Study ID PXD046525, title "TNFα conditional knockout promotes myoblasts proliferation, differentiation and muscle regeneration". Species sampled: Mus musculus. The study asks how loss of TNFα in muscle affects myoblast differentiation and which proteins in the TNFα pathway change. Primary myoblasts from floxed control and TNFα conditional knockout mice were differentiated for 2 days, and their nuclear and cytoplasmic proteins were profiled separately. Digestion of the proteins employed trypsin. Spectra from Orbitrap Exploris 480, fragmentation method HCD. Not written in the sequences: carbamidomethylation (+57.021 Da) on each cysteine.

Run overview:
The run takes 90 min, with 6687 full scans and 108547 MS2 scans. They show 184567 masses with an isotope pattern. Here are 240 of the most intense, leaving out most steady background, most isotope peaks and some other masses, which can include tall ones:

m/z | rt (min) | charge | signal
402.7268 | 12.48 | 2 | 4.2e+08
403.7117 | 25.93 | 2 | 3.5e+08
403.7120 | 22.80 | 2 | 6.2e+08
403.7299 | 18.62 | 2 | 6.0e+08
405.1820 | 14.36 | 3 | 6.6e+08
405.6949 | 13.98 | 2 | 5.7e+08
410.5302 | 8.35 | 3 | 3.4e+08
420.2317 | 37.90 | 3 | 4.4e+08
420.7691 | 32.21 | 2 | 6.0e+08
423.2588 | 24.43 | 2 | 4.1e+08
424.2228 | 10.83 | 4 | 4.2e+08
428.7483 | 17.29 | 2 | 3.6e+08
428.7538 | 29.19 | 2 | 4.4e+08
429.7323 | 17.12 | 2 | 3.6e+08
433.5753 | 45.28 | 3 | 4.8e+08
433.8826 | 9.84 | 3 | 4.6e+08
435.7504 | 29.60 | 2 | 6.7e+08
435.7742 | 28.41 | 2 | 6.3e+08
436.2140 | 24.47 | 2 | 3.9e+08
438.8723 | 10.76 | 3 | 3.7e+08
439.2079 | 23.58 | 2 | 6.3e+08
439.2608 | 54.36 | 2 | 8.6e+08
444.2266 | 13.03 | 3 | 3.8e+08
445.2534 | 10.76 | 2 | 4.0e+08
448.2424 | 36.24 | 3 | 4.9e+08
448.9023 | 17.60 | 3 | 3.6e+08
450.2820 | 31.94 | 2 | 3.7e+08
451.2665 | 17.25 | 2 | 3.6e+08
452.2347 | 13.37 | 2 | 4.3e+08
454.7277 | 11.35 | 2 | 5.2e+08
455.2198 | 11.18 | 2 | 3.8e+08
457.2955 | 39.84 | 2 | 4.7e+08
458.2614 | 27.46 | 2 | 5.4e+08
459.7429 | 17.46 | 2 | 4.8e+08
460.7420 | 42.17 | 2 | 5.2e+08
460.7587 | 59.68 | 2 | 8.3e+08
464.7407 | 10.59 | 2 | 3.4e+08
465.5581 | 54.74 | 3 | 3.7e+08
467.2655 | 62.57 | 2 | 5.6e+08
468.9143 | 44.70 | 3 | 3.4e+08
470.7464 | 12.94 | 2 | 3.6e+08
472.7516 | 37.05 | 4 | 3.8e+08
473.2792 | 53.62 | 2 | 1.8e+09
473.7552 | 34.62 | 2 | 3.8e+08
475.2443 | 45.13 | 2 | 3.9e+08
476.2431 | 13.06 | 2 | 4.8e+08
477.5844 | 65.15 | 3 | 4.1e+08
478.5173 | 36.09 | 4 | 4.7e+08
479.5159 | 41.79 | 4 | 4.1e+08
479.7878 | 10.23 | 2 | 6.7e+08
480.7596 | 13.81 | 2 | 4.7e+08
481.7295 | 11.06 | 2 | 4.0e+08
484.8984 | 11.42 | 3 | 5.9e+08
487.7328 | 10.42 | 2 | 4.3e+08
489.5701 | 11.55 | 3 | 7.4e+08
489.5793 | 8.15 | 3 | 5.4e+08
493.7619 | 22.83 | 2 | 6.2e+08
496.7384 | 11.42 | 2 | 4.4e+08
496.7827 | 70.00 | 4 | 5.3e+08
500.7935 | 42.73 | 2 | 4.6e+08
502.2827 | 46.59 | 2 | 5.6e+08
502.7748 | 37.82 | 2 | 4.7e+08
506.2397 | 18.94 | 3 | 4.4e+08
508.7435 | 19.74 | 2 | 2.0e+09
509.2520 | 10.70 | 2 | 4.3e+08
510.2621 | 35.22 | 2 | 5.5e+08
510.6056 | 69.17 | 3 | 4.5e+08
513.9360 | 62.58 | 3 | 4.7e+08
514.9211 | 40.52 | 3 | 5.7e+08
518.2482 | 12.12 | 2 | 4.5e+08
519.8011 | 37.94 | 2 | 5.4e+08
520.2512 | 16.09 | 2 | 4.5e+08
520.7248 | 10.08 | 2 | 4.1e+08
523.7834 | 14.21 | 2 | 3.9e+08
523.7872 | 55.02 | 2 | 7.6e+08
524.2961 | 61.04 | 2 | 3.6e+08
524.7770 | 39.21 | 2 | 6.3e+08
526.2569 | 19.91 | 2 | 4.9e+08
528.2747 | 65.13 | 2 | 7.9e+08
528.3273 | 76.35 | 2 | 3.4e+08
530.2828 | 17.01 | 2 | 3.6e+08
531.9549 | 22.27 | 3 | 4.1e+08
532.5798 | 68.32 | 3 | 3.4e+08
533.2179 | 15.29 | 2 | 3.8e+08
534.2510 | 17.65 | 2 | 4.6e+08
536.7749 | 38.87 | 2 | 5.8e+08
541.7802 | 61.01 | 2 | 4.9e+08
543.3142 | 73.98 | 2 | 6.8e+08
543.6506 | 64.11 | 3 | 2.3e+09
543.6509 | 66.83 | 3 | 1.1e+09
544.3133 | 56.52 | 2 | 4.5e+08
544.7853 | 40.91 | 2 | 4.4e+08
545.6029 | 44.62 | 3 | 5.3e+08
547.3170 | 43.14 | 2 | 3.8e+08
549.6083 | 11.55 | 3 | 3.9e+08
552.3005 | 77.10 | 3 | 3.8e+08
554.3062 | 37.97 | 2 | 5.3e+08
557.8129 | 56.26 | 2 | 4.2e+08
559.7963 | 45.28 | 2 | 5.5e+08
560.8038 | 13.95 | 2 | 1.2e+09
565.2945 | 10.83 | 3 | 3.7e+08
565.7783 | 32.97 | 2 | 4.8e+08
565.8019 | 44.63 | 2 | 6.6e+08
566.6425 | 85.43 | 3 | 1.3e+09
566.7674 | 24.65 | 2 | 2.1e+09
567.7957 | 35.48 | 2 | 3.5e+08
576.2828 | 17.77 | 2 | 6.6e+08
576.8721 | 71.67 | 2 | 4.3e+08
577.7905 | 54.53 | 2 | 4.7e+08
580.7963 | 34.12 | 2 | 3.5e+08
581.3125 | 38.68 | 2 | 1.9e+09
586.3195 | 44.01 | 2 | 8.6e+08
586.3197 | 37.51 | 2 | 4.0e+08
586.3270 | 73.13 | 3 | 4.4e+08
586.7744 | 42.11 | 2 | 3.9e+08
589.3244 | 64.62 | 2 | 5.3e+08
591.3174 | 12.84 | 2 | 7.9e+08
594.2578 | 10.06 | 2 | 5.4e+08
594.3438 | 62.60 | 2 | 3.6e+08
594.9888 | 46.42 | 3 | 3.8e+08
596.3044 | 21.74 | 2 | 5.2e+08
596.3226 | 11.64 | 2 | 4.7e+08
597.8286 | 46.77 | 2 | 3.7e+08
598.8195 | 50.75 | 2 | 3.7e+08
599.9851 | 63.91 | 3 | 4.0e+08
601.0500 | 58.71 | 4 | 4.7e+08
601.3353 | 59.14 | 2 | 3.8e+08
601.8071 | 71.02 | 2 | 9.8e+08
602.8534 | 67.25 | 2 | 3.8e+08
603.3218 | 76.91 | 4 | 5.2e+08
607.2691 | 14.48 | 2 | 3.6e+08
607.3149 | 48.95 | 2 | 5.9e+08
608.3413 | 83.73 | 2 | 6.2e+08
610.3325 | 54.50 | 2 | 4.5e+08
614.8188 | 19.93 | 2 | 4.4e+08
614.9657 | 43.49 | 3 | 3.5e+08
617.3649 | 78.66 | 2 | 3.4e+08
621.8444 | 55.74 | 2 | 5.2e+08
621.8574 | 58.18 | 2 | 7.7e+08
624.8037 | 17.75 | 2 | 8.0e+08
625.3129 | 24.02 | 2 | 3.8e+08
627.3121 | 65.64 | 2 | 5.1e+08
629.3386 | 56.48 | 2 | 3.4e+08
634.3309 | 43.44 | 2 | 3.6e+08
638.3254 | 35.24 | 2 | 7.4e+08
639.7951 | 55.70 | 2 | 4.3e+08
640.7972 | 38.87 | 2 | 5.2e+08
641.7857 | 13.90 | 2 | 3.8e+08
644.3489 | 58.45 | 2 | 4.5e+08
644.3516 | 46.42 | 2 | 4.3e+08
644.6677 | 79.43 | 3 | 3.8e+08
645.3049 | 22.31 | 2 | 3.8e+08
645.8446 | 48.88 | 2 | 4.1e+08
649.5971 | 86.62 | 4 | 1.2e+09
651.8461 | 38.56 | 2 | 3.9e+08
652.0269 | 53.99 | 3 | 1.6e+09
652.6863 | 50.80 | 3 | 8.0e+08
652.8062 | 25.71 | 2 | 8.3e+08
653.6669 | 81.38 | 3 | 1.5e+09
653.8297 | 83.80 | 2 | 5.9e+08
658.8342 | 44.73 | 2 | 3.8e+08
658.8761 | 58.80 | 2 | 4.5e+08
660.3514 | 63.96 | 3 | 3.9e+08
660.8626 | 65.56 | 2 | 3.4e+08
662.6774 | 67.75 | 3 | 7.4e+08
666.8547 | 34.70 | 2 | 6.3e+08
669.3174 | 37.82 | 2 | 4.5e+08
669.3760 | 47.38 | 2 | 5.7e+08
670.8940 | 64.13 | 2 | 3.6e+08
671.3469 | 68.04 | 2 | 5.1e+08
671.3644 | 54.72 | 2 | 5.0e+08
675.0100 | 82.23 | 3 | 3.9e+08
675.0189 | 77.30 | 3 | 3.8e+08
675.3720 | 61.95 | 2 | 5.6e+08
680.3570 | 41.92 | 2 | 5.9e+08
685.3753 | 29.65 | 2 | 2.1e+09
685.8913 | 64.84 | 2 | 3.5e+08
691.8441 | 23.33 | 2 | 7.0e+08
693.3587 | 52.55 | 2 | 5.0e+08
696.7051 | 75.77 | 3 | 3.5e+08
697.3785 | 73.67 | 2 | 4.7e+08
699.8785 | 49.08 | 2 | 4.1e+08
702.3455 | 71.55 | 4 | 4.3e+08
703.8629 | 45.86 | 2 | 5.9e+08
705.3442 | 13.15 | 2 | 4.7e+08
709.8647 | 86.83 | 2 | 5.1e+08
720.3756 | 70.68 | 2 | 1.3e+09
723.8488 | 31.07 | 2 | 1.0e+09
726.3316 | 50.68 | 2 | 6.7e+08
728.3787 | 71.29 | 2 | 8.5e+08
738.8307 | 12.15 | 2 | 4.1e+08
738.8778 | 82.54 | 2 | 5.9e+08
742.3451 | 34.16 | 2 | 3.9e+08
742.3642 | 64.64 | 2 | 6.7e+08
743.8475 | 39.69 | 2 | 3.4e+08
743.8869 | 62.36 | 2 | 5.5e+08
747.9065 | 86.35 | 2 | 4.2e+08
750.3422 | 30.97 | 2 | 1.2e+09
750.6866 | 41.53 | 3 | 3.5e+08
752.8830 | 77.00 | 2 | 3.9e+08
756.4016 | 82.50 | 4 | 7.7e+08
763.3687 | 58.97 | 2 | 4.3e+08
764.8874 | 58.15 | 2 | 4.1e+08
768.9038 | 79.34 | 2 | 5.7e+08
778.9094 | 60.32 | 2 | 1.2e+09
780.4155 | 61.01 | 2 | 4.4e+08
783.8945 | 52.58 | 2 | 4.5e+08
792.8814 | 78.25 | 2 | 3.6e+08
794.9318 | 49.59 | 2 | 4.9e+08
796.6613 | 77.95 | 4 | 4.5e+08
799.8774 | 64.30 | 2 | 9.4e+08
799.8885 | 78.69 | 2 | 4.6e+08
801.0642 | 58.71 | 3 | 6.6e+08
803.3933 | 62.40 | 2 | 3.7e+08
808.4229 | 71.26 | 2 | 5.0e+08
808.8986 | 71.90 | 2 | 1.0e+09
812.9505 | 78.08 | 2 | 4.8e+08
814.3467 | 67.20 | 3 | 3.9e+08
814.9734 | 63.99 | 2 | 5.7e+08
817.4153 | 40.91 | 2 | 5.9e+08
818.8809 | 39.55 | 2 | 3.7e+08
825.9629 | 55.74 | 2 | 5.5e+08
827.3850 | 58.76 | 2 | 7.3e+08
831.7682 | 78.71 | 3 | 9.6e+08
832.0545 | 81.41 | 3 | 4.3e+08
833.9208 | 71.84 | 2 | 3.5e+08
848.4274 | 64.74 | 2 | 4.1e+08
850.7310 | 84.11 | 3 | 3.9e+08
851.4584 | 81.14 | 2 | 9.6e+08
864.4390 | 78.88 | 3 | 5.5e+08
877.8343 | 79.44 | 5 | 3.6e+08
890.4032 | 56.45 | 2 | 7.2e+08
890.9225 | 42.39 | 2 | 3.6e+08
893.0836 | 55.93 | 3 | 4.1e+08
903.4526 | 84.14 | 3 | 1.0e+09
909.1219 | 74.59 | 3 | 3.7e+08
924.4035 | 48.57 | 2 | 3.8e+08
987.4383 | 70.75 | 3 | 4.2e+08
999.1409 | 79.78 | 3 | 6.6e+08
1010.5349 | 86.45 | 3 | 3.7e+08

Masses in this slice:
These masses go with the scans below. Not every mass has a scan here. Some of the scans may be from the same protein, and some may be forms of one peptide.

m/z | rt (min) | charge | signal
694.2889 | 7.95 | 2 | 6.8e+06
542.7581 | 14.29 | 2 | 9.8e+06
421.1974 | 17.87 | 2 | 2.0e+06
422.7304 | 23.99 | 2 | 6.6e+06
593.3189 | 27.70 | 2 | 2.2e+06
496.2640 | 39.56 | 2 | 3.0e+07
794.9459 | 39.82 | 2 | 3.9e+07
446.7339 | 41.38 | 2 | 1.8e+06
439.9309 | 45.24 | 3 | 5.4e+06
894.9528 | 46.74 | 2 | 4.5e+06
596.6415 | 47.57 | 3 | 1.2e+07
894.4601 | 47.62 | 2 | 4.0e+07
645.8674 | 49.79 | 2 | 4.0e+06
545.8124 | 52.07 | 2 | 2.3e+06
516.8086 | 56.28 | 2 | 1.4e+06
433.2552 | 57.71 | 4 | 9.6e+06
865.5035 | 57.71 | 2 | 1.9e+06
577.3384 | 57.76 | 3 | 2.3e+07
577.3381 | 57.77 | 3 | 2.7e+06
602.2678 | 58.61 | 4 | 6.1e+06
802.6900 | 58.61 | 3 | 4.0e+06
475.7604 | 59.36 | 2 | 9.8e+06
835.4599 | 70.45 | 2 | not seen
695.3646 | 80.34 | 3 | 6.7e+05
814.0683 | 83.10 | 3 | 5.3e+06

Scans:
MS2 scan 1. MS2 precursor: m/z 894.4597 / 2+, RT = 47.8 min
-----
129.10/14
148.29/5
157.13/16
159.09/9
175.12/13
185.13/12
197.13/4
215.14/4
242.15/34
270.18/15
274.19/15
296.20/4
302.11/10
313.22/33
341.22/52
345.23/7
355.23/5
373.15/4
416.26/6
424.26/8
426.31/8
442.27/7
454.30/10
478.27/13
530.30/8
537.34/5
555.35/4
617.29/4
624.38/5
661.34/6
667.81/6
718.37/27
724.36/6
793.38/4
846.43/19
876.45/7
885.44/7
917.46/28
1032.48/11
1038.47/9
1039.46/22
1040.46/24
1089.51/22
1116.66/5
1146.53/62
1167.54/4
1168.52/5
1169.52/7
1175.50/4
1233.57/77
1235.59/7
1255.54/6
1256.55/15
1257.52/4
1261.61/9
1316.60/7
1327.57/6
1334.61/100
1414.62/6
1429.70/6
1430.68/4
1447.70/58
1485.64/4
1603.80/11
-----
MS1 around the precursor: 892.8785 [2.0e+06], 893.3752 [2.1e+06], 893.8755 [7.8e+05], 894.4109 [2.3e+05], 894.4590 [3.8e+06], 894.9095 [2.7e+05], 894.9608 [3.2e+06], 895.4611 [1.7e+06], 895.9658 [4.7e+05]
Sequence: AIGVLTSGGDAQGMNAAVR 99%
Protein: ATP-dependent 6-phosphofructokinase, liver type (Pfkl, P12382) (or a close relative)
Identified fragments: 175.12: y1; 274.19: y2; 345.23: y3; 416.26: y4; 530.30: y5; 661.34: y6; 718.37: y7; 846.43: y8; 917.46: y9; 1032.48: y10; 1089.51: y11; 1146.53: y12; 1233.57: y13; 617.29: y13++; 1334.61: y14; 667.81: y14++; 1447.70: y15; 724.36: y15++; 185.13: b2; 242.15: b3; 341.22: b4; 454.30: b5; 555.35: b6; 1316.60: y14-H2O; 1429.70: y15-H2O; 1430.68: y15-NH3; 793.38: y17-H2O++; 537.34: b6-H2O; 624.38: b7-H2O; 157.13: a2; 313.22: a4; 426.31: a5; 885.44: p-H2O++; 197.13: LT-H2O internal; 215.14: LT internal; 270.18: IGV internal

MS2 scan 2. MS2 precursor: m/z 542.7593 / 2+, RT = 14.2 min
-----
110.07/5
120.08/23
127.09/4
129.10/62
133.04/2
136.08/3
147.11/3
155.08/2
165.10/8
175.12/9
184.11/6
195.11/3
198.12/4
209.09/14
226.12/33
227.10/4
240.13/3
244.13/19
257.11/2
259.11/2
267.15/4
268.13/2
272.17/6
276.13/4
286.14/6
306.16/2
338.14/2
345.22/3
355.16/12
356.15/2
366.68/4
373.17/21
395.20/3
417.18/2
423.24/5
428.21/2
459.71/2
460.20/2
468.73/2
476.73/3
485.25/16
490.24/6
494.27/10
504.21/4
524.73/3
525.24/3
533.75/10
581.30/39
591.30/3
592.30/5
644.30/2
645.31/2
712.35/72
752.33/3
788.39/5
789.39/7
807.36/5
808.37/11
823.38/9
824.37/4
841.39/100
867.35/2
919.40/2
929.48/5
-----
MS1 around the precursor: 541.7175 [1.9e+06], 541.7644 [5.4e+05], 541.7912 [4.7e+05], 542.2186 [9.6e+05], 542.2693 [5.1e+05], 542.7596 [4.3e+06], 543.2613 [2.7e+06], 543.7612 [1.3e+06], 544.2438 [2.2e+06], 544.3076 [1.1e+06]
Sequence: DKEMSATFR 99%
Protein: Lysophosphatidic acid receptor 1 (Lpar1, P61793)
Identified fragments: 175.12: y1; 423.24: y3; 494.27: y4; 581.30: y5; 712.35: y6; 841.39: y7; 485.25: y8++; 244.13: b2; 373.17: b3; 504.21: b4; 823.38: y7-H2O; 824.37: y7-NH3; 476.73: y8-NH3++; 226.12: b2-H2O; 355.16: b3-H2O; 533.75: p-H2O++; 120.08: imm F

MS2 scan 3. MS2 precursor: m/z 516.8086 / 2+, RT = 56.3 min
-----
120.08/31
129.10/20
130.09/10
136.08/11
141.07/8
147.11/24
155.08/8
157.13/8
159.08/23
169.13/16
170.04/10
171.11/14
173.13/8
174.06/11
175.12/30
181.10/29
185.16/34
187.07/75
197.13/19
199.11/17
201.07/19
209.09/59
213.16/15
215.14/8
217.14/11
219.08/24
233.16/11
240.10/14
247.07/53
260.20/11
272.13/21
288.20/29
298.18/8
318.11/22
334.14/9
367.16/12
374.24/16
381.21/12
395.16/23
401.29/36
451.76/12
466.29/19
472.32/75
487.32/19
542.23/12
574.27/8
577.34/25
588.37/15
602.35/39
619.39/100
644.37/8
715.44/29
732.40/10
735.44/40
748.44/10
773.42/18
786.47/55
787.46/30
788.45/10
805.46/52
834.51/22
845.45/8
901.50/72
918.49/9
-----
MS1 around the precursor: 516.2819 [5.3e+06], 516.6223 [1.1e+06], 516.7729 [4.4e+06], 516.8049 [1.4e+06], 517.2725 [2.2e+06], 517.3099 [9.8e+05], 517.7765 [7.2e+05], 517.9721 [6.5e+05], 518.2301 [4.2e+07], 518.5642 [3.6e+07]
Sequence: TPVFLGSALK 99%
Protein: Elongation factor G, mitochondrial (Gfm1, Q8K0D5)
Identified fragments: 147.11: y1; 260.20: y2; 588.37: y6; 735.44: y7; 834.51: y8; 466.29: y9++; 199.11: b2; 298.18: b3; 773.42: b8; 129.10: y1-H2O; 130.09: y1-NH3; 181.10: b2-H2O; 171.11: a2; 120.08: imm F

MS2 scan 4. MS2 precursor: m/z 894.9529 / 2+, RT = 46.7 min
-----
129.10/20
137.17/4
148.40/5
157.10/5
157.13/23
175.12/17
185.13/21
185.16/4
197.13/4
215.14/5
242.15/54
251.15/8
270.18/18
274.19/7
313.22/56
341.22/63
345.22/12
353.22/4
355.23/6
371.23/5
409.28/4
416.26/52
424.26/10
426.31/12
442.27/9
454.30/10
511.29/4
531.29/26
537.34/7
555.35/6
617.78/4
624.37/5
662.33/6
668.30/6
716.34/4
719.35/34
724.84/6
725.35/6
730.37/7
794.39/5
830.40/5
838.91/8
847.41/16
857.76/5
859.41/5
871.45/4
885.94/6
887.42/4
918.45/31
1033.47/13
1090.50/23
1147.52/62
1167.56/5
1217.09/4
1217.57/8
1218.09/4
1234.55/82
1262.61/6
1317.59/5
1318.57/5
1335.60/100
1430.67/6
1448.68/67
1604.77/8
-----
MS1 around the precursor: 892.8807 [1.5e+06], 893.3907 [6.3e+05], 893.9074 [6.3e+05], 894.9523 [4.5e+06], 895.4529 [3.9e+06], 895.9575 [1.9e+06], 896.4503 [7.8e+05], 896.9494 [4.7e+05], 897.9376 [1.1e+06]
Compared with scan 1, the neutral mass is about 0.99 Da heavier. Shared peaks include scan 1's b3, b4, b5, b6, y1, y2, y3 and y4. Shifted by that mass: scan 1's y5 to 531.29, y6 to 662.33, y7 to 719.35, y8 to 847.41, y9 to 918.45.
Sequence: AIGVLTSGGDAQGMN[Deamidated]AAVR 99%
Protein: ATP-dependent 6-phosphofructokinase, liver type (Pfkl, P12382) (or a close relative)
Identified fragments: 175.12: y1; 274.19: y2; 345.22: y3; 416.26: y4; 531.29: y5; 662.33: y6; 719.35: y7; 847.41: y8; 918.45: y9; 1033.47: y10; 1090.50: y11; 1147.52: y12; 1234.55: y13; 617.78: y13++; 1335.60: y14; 668.30: y14++; 1448.68: y15; 724.84: y15++; 1604.77: y17; 185.13: b2; 242.15: b3; 341.22: b4; 454.30: b5; 555.35: b6; 871.45: b10; 1317.59: y14-H2O; 1318.57: y14-NH3; 1430.67: y15-H2O; 537.34: b6-H2O; 624.37: b7-H2O; 157.13: a2; 313.22: a4; 426.31: a5; 885.94: p-H2O++; 129.10: GV-CO internal; 157.10: GV internal; 197.13: LT-H2O internal; 215.14: LT internal; 270.18: IGV internal; 371.23: GVLT internal; 725.35: y15++ 13C

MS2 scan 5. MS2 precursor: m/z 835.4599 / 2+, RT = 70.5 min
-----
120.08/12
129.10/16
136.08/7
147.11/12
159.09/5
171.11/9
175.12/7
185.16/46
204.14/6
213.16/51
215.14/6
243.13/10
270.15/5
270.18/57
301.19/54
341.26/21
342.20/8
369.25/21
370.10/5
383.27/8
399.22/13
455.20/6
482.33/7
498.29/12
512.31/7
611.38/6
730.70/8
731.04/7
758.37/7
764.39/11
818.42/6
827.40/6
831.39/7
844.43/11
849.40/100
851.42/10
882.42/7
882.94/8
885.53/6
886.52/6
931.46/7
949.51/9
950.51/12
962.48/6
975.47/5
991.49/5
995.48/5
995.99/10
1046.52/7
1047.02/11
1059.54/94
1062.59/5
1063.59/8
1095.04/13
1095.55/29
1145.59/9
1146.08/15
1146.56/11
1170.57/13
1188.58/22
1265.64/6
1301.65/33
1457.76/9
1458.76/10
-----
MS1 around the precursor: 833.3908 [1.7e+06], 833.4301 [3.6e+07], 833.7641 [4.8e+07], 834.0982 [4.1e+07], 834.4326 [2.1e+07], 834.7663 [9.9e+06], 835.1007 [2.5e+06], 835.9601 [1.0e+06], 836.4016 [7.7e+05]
Sequence: VIGVLEPLPPEDYTK 99%
Protein: Elongation factor G, mitochondrial (Gfm1, Q8K0D5)
Identified fragments: 147.11: y1; 849.40: y7; 962.48: y8; 1059.54: y9; 1188.58: y10; 1301.65: y11; 1457.76: y13; 213.16: b2; 270.18: b3; 369.25: b4; 482.33: b5; 611.38: b6; 129.10: y1-H2O; 831.39: y7-H2O; 1170.57: y10-H2O; 185.16: a2; 341.26: a4; 171.11: IG internal; 215.14: LE-CO internal; 243.13: LE internal; 342.20: VLE internal; 383.27: IGVL internal; 399.22: GVLE internal; 136.08: imm Y; 1458.76: y13 13C

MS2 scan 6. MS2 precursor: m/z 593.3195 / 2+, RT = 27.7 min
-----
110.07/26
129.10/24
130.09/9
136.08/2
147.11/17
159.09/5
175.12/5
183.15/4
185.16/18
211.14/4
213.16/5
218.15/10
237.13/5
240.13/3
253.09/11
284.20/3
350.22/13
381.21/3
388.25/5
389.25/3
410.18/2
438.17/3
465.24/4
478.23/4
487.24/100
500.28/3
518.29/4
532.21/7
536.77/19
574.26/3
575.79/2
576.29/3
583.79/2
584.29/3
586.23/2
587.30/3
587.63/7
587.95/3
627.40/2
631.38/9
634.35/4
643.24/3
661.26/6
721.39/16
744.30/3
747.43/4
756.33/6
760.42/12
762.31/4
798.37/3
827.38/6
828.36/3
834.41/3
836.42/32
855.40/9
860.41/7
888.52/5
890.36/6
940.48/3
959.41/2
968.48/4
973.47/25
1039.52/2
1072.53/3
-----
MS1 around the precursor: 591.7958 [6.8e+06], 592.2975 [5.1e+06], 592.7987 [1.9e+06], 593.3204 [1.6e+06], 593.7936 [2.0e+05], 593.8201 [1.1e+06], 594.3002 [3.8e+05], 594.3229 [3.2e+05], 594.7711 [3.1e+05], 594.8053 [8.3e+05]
Sequence: IVHDGFEGLAK 99%
Protein: ATP-dependent 6-phosphofructokinase, liver type (Pfkl, P12382)
Identified fragments: 147.11: y1; 218.15: y2; 388.25: y4; 721.39: y7; 836.42: y8; 973.47: y9; 487.24: y9++; 1072.53: y10; 536.77: y10++; 213.16: b2; 350.22: b3; 465.24: b4; 798.37: b7; 855.40: b8; 968.48: b9; 1039.52: b10; 129.10: y1-H2O; 130.09: y1-NH3; 500.28: y5-NH3; 478.23: y9-H2O++; 185.16: a2; 237.13: VH internal; 253.09: HD internal; 110.07: imm H

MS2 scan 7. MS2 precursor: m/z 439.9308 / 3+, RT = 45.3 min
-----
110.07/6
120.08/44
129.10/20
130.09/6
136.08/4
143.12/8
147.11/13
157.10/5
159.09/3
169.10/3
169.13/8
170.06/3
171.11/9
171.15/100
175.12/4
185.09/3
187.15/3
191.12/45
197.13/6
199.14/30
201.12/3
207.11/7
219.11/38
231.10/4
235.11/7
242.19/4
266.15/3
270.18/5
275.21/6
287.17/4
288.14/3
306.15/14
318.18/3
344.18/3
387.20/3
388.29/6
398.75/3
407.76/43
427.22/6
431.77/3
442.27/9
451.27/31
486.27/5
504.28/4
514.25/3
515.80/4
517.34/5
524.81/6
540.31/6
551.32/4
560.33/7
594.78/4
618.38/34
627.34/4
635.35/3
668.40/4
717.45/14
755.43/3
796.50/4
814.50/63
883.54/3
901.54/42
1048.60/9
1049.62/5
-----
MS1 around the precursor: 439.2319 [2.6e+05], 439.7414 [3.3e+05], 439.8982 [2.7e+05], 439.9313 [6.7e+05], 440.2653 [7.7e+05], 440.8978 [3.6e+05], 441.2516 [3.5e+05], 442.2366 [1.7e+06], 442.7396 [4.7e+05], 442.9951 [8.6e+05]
Sequence: VVAFSPVTELKK 99%
Protein: ATP-dependent 6-phosphofructokinase, liver type (Pfkl, P12382)
Identified fragments: 147.11: y1; 275.21: y2; 388.29: y3; 517.34: y4; 618.38: y5; 717.45: y6; 814.50: y7; 407.76: y7++; 901.54: y8; 451.27: y8++; 1048.60: y9; 524.81: y9++; 560.33: y10++; 199.14: b2; 270.18: b3; 504.28: b5; 129.10: y1-H2O; 130.09: y1-NH3; 796.50: y7-H2O; 398.75: y7-H2O++; 883.54: y8-H2O; 442.27: y8-H2O++; 515.80: y9-H2O++; 551.32: y10-H2O++; 486.27: b5-H2O; 171.15: a2; 242.19: a3; 143.12: VA-CO internal; 157.10: SP-CO internal; 169.13: PV-CO internal; 171.11: VA internal; 185.09: SP internal; 191.12: AF-CO internal; 197.13: PV internal; 201.12: VT internal; 207.11: FS-CO internal; 219.11: AF internal; 231.10: TE internal; 235.11: FS internal; 288.14: AFS-H2O internal; 306.15: AFS internal; 318.18: VAF internal; 344.18: TEL internal; 427.22: PVTE internal; 540.31: PVTEL internal; 668.40: PVTELK internal; 120.08: imm F

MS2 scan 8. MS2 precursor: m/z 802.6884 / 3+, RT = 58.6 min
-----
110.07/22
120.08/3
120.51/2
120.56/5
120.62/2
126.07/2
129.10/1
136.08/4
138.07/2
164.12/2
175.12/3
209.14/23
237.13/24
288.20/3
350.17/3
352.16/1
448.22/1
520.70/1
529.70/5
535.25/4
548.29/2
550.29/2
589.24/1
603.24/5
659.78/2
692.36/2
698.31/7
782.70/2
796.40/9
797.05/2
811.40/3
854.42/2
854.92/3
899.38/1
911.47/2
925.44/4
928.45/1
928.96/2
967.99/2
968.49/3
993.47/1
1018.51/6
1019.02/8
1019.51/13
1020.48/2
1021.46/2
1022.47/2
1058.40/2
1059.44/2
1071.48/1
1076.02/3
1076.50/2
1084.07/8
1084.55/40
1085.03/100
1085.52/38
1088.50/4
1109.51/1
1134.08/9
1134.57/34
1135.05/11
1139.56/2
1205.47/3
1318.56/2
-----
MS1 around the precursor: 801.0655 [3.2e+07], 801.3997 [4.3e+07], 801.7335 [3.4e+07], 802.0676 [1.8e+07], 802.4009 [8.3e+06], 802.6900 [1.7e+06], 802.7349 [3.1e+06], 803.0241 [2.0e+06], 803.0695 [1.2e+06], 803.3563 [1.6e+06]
Sequence: CHEHYTTEFLYNLYSSEGR 99%
Protein: ATP-dependent 6-phosphofructokinase, liver type (Pfkl, P12382)
Identified fragments: 175.12: y1; 448.22: y4; 535.25: y5; 698.31: y6; 811.40: y7; 925.44: y8; 1088.50: y9; 1058.40: b8; 529.70: b8++; 1205.47: b9; 603.24: b9++; 1318.56: b10; 659.78: b10++; 1071.48: y9-NH3; 520.70: b8-H2O++; 110.07: imm H; 120.08: imm F; 136.08: imm Y

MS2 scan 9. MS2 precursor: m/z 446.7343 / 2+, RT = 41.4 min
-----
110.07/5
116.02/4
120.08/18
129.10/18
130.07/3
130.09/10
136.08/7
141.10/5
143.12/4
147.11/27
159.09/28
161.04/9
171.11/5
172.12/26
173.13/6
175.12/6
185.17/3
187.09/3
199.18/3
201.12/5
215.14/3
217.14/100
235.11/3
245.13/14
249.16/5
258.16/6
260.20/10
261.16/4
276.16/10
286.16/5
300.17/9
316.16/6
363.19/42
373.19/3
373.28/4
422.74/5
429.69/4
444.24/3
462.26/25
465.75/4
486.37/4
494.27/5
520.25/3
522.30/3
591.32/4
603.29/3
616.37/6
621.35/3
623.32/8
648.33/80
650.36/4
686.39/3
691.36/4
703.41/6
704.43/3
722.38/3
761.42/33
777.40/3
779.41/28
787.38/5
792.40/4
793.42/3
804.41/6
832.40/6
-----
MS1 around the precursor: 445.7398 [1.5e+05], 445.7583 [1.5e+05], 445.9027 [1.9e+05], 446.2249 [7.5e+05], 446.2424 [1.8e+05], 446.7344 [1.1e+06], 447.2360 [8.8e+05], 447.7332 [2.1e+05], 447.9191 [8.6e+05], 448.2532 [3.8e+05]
Sequence: MLWVSEK 99%
Protein: ATP-dependent 6-phosphofructokinase, liver type (Pfkl, P12382)
Identified fragments: 147.11: y1; 276.16: y2; 363.19: y3; 462.26: y4; 648.33: y5; 761.42: y6; 245.13: b2; 129.10: y1-H2O; 130.09: y1-NH3; 444.24: y4-H2O; 316.16: y5-NH3++; 217.14: a2; 258.16: WV-CO internal; 286.16: WV internal; 300.17: LW internal; 373.19: WVS internal; 159.09: imm W

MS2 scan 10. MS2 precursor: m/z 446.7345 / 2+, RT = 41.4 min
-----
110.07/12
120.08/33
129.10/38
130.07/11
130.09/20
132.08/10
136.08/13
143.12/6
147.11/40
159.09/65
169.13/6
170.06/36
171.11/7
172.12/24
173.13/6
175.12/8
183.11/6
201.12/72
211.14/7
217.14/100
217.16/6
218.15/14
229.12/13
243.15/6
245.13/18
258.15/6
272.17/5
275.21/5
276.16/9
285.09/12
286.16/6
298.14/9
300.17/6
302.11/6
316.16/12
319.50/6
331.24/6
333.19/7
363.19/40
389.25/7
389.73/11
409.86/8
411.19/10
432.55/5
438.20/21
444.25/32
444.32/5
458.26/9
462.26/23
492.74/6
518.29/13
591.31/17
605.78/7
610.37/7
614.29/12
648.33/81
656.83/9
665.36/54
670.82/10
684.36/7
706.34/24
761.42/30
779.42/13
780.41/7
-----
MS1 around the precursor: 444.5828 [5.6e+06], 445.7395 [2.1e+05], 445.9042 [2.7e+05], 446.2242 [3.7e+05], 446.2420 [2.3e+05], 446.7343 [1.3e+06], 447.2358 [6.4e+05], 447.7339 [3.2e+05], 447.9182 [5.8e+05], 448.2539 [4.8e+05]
The same precursor as scan 9 and at about the same time. Shared peaks include scan 9's b2, y1, y2, y3, y4, y5 and y6.
Sequence: MLWVSEK 99%
Protein: ATP-dependent 6-phosphofructokinase, liver type (Pfkl, P12382)
Identified fragments: 147.11: y1; 276.16: y2; 363.19: y3; 462.26: y4; 648.33: y5; 761.42: y6; 245.13: b2; 129.10: y1-H2O; 130.09: y1-NH3; 444.25: y4-H2O; 316.16: y5-NH3++; 217.14: a2; 286.16: WV internal; 300.17: LW internal; 159.09: imm W

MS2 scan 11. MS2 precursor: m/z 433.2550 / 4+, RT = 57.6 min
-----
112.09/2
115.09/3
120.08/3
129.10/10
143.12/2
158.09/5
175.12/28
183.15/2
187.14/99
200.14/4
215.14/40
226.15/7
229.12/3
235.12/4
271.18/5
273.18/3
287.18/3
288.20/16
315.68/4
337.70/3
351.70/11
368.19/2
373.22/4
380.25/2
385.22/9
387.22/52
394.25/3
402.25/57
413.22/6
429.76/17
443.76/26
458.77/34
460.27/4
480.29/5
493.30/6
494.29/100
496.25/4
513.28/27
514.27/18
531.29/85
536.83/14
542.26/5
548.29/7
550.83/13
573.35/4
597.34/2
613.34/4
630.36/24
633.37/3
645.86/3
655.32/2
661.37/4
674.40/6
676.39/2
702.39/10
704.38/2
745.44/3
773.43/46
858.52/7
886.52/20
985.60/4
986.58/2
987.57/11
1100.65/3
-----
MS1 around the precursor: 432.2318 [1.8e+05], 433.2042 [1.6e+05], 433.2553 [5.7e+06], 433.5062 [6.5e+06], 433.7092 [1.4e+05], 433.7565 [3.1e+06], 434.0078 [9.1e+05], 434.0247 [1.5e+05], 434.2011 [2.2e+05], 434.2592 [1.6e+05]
Sequence: TLPKPHLEAIVENLR 99%
Protein: ATP-dependent 6-phosphofructokinase, liver type (Pfkl, P12382)
Identified fragments: 175.12: y1; 288.20: y2; 402.25: y3; 531.29: y4; 630.36: y5; 315.68: y5++; 597.34: y10++; 645.86: y11++; 215.14: b2; 674.40: b6; 337.70: b6++; 394.25: b7++; 458.77: b8++; 987.57: b9; 494.29: b9++; 1100.65: b10; 550.83: b10++; 158.09: y1-NH3; 271.18: y2-NH3; 385.22: y3-NH3; 513.28: y4-H2O; 514.27: y4-NH3; 187.14: a2; 226.15: PK internal; 229.12: VE internal; 235.12: PH internal; 460.27: PKPH internal; 548.29: PHLEA internal; 573.35: PKPHL internal; 661.37: PHLEAI internal; 702.39: PKPHLE internal; 112.09: imm R-NH3

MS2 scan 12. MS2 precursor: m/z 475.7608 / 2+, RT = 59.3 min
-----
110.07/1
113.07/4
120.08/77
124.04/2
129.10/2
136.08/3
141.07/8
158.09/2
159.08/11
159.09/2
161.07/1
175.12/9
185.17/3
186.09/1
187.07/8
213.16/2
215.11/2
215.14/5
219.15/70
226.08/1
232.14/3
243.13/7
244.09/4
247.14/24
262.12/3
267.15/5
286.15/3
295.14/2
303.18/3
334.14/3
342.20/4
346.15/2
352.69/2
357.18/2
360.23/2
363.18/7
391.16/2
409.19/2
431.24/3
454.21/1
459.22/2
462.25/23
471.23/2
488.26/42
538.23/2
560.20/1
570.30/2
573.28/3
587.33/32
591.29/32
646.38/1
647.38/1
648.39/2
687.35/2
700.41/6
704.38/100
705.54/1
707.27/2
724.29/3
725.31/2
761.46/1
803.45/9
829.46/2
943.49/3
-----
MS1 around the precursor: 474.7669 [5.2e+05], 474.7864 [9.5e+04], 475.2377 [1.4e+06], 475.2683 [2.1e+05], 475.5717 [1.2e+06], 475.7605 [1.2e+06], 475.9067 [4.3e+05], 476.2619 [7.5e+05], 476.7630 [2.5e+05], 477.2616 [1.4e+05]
Sequence: FVLEVMGR 99%
Protein: ATP-dependent 6-phosphofructokinase, liver type (Pfkl, P12382) (or a close relative)
Identified fragments: 175.12: y1; 232.14: y2; 363.18: y3; 462.25: y4; 591.29: y5; 704.38: y6; 352.69: y6++; 803.45: y7; 247.14: b2; 360.23: b3; 158.09: y1-NH3; 215.11: y2-NH3; 346.15: y3-NH3; 573.28: y5-H2O; 687.35: y6-NH3; 219.15: a2; 185.17: VL-CO internal; 213.16: VL internal; 215.14: LE-CO internal; 243.13: LE internal; 342.20: VLE internal; 120.08: imm F

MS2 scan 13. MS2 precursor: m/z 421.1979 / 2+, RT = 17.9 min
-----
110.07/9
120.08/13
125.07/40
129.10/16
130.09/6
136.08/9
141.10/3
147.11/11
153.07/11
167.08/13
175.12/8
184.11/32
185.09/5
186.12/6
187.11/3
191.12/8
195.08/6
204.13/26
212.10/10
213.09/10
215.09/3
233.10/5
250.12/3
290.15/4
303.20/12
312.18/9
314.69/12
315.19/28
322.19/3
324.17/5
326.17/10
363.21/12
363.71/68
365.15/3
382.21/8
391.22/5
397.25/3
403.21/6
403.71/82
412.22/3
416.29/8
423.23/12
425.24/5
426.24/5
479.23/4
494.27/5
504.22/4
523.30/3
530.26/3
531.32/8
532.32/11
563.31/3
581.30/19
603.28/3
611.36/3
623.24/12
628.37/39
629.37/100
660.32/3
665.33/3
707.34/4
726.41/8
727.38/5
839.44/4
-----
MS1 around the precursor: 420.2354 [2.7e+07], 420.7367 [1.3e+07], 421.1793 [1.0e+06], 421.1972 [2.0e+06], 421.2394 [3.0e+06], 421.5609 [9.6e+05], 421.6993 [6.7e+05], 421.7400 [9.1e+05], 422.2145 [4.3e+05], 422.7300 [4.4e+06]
Compared with scan 2, this peptide measures about 243.12 Da lighter. Shared peaks include that scan's y1, y3, y4 and y5.
Sequence: EMSATFR 90%
Protein: Lysophosphatidic acid receptor 1 (Lpar1, P61793)
Identified fragments: 175.12: y1; 322.19: y2; 423.23: y3; 494.27: y4; 581.30: y5; 233.10: a2; 120.08: imm F

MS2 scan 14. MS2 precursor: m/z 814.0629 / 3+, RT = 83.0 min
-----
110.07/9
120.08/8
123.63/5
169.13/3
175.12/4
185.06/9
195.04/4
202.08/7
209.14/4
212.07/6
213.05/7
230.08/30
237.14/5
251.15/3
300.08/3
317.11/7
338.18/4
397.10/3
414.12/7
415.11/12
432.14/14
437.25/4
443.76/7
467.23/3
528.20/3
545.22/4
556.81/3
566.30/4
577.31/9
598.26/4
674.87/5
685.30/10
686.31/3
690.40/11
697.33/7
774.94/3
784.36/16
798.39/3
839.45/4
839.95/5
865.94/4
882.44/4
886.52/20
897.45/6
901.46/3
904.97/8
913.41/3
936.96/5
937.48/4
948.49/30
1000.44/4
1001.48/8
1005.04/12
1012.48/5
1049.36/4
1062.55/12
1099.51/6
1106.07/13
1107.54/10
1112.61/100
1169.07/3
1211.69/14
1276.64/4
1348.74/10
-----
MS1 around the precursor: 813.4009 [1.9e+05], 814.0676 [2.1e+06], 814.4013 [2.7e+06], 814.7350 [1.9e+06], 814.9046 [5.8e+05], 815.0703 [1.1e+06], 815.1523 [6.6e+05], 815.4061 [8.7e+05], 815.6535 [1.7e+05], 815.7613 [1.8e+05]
Sequence: DNSDLSMESIHVPEPVISIAMR 90%
Protein: Elongation factor G, mitochondrial (Gfm1, Q8K0D5)
Identified fragments: 175.12: y1; 577.31: y5; 690.40: y6; 886.52: y8; 443.76: y8++; 1112.61: y10; 556.81: y10++; 1211.69: y11; 1348.74: y12; 674.87: y12++; 774.94: y14++; 839.45: y15++; 904.97: y16++; 948.49: y17++; 1005.04: y18++; 1062.55: y19++; 1106.07: y20++; 230.08: b2; 317.11: b3; 432.14: b4; 545.22: b5; 212.07: b2-H2O; 213.05: b2-NH3; 300.08: b3-NH3; 414.12: b4-H2O; 415.11: b4-NH3; 528.20: b5-NH3; 202.08: a2; 209.14: HV-CO internal; 237.14: HV internal; 251.15: IH internal; 338.18: SIH internal; 437.25: SIHV internal; 467.23: ESIH internal; 110.07: imm H; 839.95: y15++ 13C

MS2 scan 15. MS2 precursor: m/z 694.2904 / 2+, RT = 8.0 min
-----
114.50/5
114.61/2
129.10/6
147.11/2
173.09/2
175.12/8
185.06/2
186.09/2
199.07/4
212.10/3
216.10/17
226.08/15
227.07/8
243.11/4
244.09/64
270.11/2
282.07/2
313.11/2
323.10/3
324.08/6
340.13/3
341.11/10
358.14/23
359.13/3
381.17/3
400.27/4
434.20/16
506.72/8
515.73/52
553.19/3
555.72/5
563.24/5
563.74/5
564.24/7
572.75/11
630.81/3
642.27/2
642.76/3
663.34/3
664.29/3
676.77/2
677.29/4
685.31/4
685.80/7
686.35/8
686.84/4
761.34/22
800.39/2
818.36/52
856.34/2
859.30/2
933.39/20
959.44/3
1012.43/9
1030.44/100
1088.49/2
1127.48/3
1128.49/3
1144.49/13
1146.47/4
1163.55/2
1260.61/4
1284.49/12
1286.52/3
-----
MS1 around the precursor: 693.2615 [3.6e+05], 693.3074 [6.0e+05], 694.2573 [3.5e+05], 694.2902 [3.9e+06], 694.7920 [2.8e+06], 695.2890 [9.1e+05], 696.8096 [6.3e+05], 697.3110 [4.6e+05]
Sequence: NENPN[Deamidated]GPTEGSDR 99%
Protein: Lysophosphatidic acid receptor 1 (Lpar1, P61793)
Identified fragments: 175.12: y1; 434.20: y4; 563.24: y5; 664.29: y6; 761.34: y7; 381.17: y7++; 818.36: y8; 933.39: y9; 1030.44: y10; 515.73: y10++; 1144.49: y11; 572.75: y11++; 244.09: b2; 358.14: b3; 1012.43: y10-H2O; 506.72: y10-H2O++; 563.74: y11-H2O++; 564.24: y11-NH3++; 226.08: b2-H2O; 227.07: b2-NH3; 340.13: b3-H2O; 341.11: b3-NH3; 553.19: b5-NH3; 216.10: a2; 212.10: NP internal; 270.11: PN[Deamidated]G internal

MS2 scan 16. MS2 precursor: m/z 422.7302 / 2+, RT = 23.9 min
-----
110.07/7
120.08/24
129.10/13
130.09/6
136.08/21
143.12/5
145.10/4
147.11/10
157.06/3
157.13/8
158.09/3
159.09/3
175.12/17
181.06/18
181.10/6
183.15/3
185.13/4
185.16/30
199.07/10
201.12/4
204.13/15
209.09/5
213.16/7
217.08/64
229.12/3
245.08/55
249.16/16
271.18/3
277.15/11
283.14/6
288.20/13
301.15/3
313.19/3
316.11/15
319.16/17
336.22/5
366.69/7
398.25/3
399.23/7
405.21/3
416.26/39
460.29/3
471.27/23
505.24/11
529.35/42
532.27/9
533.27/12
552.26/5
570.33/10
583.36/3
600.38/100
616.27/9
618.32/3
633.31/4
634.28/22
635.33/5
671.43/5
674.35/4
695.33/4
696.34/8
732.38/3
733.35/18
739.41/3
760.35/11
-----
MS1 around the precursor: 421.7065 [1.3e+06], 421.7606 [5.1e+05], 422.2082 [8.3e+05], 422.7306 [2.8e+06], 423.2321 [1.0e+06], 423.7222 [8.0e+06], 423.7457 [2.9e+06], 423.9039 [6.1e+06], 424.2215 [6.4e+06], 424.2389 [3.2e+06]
Sequence: DEAIQLR 99%
Protein: ATP-dependent 6-phosphofructokinase, liver type (Pfkl, P12382)
Identified fragments: 175.12: y1; 288.20: y2; 416.26: y3; 529.35: y4; 600.38: y5; 245.08: b2; 316.11: b3; 158.09: y1-NH3; 271.18: y2-NH3; 398.25: y3-H2O; 399.23: y3-NH3; 583.36: y5-NH3; 217.08: a2; 157.13: AI-CO internal; 185.13: AI internal; 313.19: AIQ internal

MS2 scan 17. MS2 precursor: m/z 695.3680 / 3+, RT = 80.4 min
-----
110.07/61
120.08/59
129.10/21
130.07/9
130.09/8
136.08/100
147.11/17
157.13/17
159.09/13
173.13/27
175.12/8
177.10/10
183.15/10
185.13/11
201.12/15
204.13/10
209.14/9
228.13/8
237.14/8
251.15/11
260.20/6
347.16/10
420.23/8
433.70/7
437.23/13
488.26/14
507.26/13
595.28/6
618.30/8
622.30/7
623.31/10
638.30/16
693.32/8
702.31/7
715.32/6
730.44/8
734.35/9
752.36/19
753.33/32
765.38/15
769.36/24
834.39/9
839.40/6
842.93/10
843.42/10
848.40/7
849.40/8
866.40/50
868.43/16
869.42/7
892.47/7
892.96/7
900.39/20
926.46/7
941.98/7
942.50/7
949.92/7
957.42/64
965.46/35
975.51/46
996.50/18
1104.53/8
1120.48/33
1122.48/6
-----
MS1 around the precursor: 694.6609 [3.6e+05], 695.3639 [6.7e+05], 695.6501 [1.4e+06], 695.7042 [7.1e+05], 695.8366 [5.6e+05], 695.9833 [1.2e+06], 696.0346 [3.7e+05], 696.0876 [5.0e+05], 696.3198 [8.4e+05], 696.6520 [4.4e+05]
Sequence: LNHN[Deamidated]AAFVQIPIGLEGDFK 80%; alternatively LN[Deamidated]HNAAFVQIPIGLEGDFK 15%
Protein: Elongation factor G, mitochondrial (Gfm1, Q8K0D5)
Identified fragments (best match): 147.11: y1; 595.28: y5; 765.38: y7; 975.51: y9; 488.26: y9++; 228.13: b2; 622.30: b6; 769.36: b7; 868.43: b8; 996.50: b9; 129.10: y1-H2O; 130.09: y1-NH3; 110.07: imm H; 120.08: imm F

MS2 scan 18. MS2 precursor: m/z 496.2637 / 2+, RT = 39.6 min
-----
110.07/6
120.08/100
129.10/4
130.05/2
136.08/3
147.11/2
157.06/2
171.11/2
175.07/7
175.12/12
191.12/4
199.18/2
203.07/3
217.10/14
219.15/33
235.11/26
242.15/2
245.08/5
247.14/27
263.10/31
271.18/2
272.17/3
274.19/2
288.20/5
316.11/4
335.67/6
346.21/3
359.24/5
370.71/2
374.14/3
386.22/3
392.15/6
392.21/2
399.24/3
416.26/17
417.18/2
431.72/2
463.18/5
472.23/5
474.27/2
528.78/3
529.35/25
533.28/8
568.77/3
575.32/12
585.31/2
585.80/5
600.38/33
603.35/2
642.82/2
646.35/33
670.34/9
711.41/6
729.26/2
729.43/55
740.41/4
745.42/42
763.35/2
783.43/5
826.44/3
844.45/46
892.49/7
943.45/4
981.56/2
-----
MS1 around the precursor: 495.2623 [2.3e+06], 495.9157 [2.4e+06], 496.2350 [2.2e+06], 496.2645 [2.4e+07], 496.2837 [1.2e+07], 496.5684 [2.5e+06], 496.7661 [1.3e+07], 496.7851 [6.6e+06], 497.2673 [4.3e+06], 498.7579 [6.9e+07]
Against scan 16, the neutral mass is about 147.07 Da heavier. The peaks in common include scan 16's y1, y2, y3, y4 and y5. Shifted by that mass: scan 16's b2 to 392.15 (b3 here), b3 to 463.18 (b4 here).
Sequence: FDEAIQLR 99%
Protein: ATP-dependent 6-phosphofructokinase, liver type (Pfkl, P12382)
Identified fragments: 175.12: y1; 288.20: y2; 416.26: y3; 529.35: y4; 600.38: y5; 729.43: y6; 844.45: y7; 263.10: b2; 392.15: b3; 463.18: b4; 271.18: y2-NH3; 399.24: y3-NH3; 711.41: y6-H2O; 826.44: y7-H2O; 374.14: b3-H2O; 235.11: a2; 242.15: IQ internal; 245.08: DE internal; 316.11: DEA internal; 120.08: imm F
Probably mixed in: VFVATDAIR, 2+, precursor 496.28. Ions: 247.14: b2; 346.21: b3; 359.24: y3; 474.27: y4; 575.32: y5; 646.35: y6; 745.42: y7; 892.49: y8

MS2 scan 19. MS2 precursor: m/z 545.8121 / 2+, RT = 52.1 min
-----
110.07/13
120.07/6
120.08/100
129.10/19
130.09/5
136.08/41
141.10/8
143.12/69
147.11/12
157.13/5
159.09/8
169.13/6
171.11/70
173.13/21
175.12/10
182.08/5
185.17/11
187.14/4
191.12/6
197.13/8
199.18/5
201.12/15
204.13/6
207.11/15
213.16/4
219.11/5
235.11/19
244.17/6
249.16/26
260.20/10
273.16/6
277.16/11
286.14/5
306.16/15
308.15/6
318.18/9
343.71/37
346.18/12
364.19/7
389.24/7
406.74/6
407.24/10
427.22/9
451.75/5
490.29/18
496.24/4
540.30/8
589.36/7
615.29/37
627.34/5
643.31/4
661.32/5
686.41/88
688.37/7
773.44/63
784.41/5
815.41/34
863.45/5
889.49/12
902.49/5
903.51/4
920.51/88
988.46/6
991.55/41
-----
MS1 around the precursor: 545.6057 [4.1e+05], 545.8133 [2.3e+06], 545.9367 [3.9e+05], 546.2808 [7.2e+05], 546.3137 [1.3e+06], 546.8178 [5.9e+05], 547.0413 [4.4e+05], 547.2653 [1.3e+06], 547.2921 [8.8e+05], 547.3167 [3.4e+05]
Sequence: VAFSPVTELK 99%
Protein: ATP-dependent 6-phosphofructokinase, liver type (Pfkl, P12382)
Identified fragments: 147.11: y1; 260.20: y2; 389.24: y3; 490.29: y4; 589.36: y5; 686.41: y6; 343.71: y6++; 773.44: y7; 920.51: y8; 991.55: y9; 171.11: b2; 318.18: b3; 129.10: y1-H2O; 130.09: y1-NH3; 902.49: y8-H2O; 451.75: y8-H2O++; 143.12: a2; 169.13: PV-CO internal; 173.13: VT-CO internal; 197.13: PV internal; 201.12: VT internal; 207.11: FS-CO internal; 235.11: FS internal; 427.22: PVTE internal; 540.30: PVTEL internal; 120.08: imm F

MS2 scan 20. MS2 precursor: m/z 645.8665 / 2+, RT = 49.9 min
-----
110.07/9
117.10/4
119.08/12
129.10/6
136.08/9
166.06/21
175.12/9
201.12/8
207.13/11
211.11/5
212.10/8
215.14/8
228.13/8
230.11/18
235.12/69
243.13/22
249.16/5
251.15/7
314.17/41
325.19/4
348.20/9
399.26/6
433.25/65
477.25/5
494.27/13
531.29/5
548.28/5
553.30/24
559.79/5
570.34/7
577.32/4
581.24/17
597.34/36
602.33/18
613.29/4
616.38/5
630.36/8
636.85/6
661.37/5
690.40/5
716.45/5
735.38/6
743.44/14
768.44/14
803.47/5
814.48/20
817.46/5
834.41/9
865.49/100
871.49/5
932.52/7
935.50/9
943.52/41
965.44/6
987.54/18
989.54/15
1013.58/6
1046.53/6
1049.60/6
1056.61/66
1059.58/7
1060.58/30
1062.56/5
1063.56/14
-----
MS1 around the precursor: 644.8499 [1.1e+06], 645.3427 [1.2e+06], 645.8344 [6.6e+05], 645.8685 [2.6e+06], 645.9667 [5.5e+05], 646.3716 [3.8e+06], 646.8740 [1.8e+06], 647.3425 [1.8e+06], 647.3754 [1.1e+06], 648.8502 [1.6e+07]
Compared with scan 11, the neutral mass is about 439.27 Da lighter. The peaks in common include that scan's y1, y4, y5 and y10++. Moved by the same mass: that scan's b9 to 548.28 (b5 here), b10 to 661.37 (b6 here).
Sequence: PHLEAIVENLR 90%
Protein: ATP-dependent 6-phosphofructokinase, liver type (Pfkl, P12382)
Identified fragments: 175.12: y1; 531.29: y4; 630.36: y5; 743.44: y6; 814.48: y7; 943.52: y8; 1056.61: y9; 597.34: y10++; 235.12: b2; 348.20: b3; 477.25: b4; 548.28: b5; 661.37: b6; 207.13: a2; 636.85: p-H2O++; 314.17: LEA internal; 110.07: imm H

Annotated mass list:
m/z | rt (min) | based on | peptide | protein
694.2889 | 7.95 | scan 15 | NENPN[Deamidated]GPTEGSDR | Lpar1
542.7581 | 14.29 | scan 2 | DKEMSATFR | Lpar1
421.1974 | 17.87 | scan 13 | EMSATFR | Lpar1
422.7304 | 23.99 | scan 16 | DEAIQLR | Pfkl
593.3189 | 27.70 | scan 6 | IVHDGFEGLAK | Pfkl
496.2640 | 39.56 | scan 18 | FDEAIQLR | Pfkl
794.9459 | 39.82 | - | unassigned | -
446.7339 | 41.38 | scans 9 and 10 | MLWVSEK | Pfkl
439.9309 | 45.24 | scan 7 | VVAFSPVTELKK | Pfkl
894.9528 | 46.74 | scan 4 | AIGVLTSGGDAQGMN[Deamidated]AAVR | Pfkl (or a close relative)
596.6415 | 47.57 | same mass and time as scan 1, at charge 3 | AIGVLTSGGDAQGMNAAVR | Pfkl (or a close relative)
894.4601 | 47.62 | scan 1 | AIGVLTSGGDAQGMNAAVR | Pfkl (or a close relative)
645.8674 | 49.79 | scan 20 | PHLEAIVENLR | Pfkl
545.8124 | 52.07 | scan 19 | VAFSPVTELK | Pfkl
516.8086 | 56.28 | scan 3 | TPVFLGSALK | Gfm1
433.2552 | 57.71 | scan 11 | TLPKPHLEAIVENLR | Pfkl
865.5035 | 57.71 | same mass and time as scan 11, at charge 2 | TLPKPHLEAIVENLR | Pfkl
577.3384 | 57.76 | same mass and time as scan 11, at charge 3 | TLPKPHLEAIVENLR | Pfkl
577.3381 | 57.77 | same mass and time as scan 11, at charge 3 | TLPKPHLEAIVENLR | Pfkl
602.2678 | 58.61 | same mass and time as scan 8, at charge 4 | CHEHYTTEFLYNLYSSEGR | Pfkl
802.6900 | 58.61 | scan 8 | CHEHYTTEFLYNLYSSEGR | Pfkl
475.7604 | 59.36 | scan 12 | FVLEVMGR | Pfkl (or a close relative)
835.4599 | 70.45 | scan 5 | VIGVLEPLPPEDYTK | Gfm1
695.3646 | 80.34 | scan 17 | LNHN[Deamidated]AAFVQIPIGLEGDFK (site uncertain) | Gfm1
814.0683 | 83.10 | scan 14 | DNSDLSMESIHVPEPVISIAMR | Gfm1

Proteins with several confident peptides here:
- Scans 1, 4, 6, 7, 8, 9, 10, 11, 12, 16, 18, 19 and 20: 11 peptides of ATP-dependent 6-phosphofructokinase, liver type (Pfkl, P12382). These scans cover residues 17-35, 203-210, 367-374, 434-444, 471-485, 630-648, 683-689 and 716-727 of its 780 residues. 2 of the peptides could also come from a close relative.
- Scans 2, 13 and 15: 3 peptides of Lysophosphatidic acid receptor 1 (Lpar1, P61793). These scans cover residues 315-323 and 331-343 of its 364 residues.
- Scans 3, 5, 14 and 17: 4 peptides of Elongation factor G, mitochondrial (Gfm1, Q8K0D5). These scans cover residues 195-213, 294-303, 435-456 and 552-566 of its 751 residues.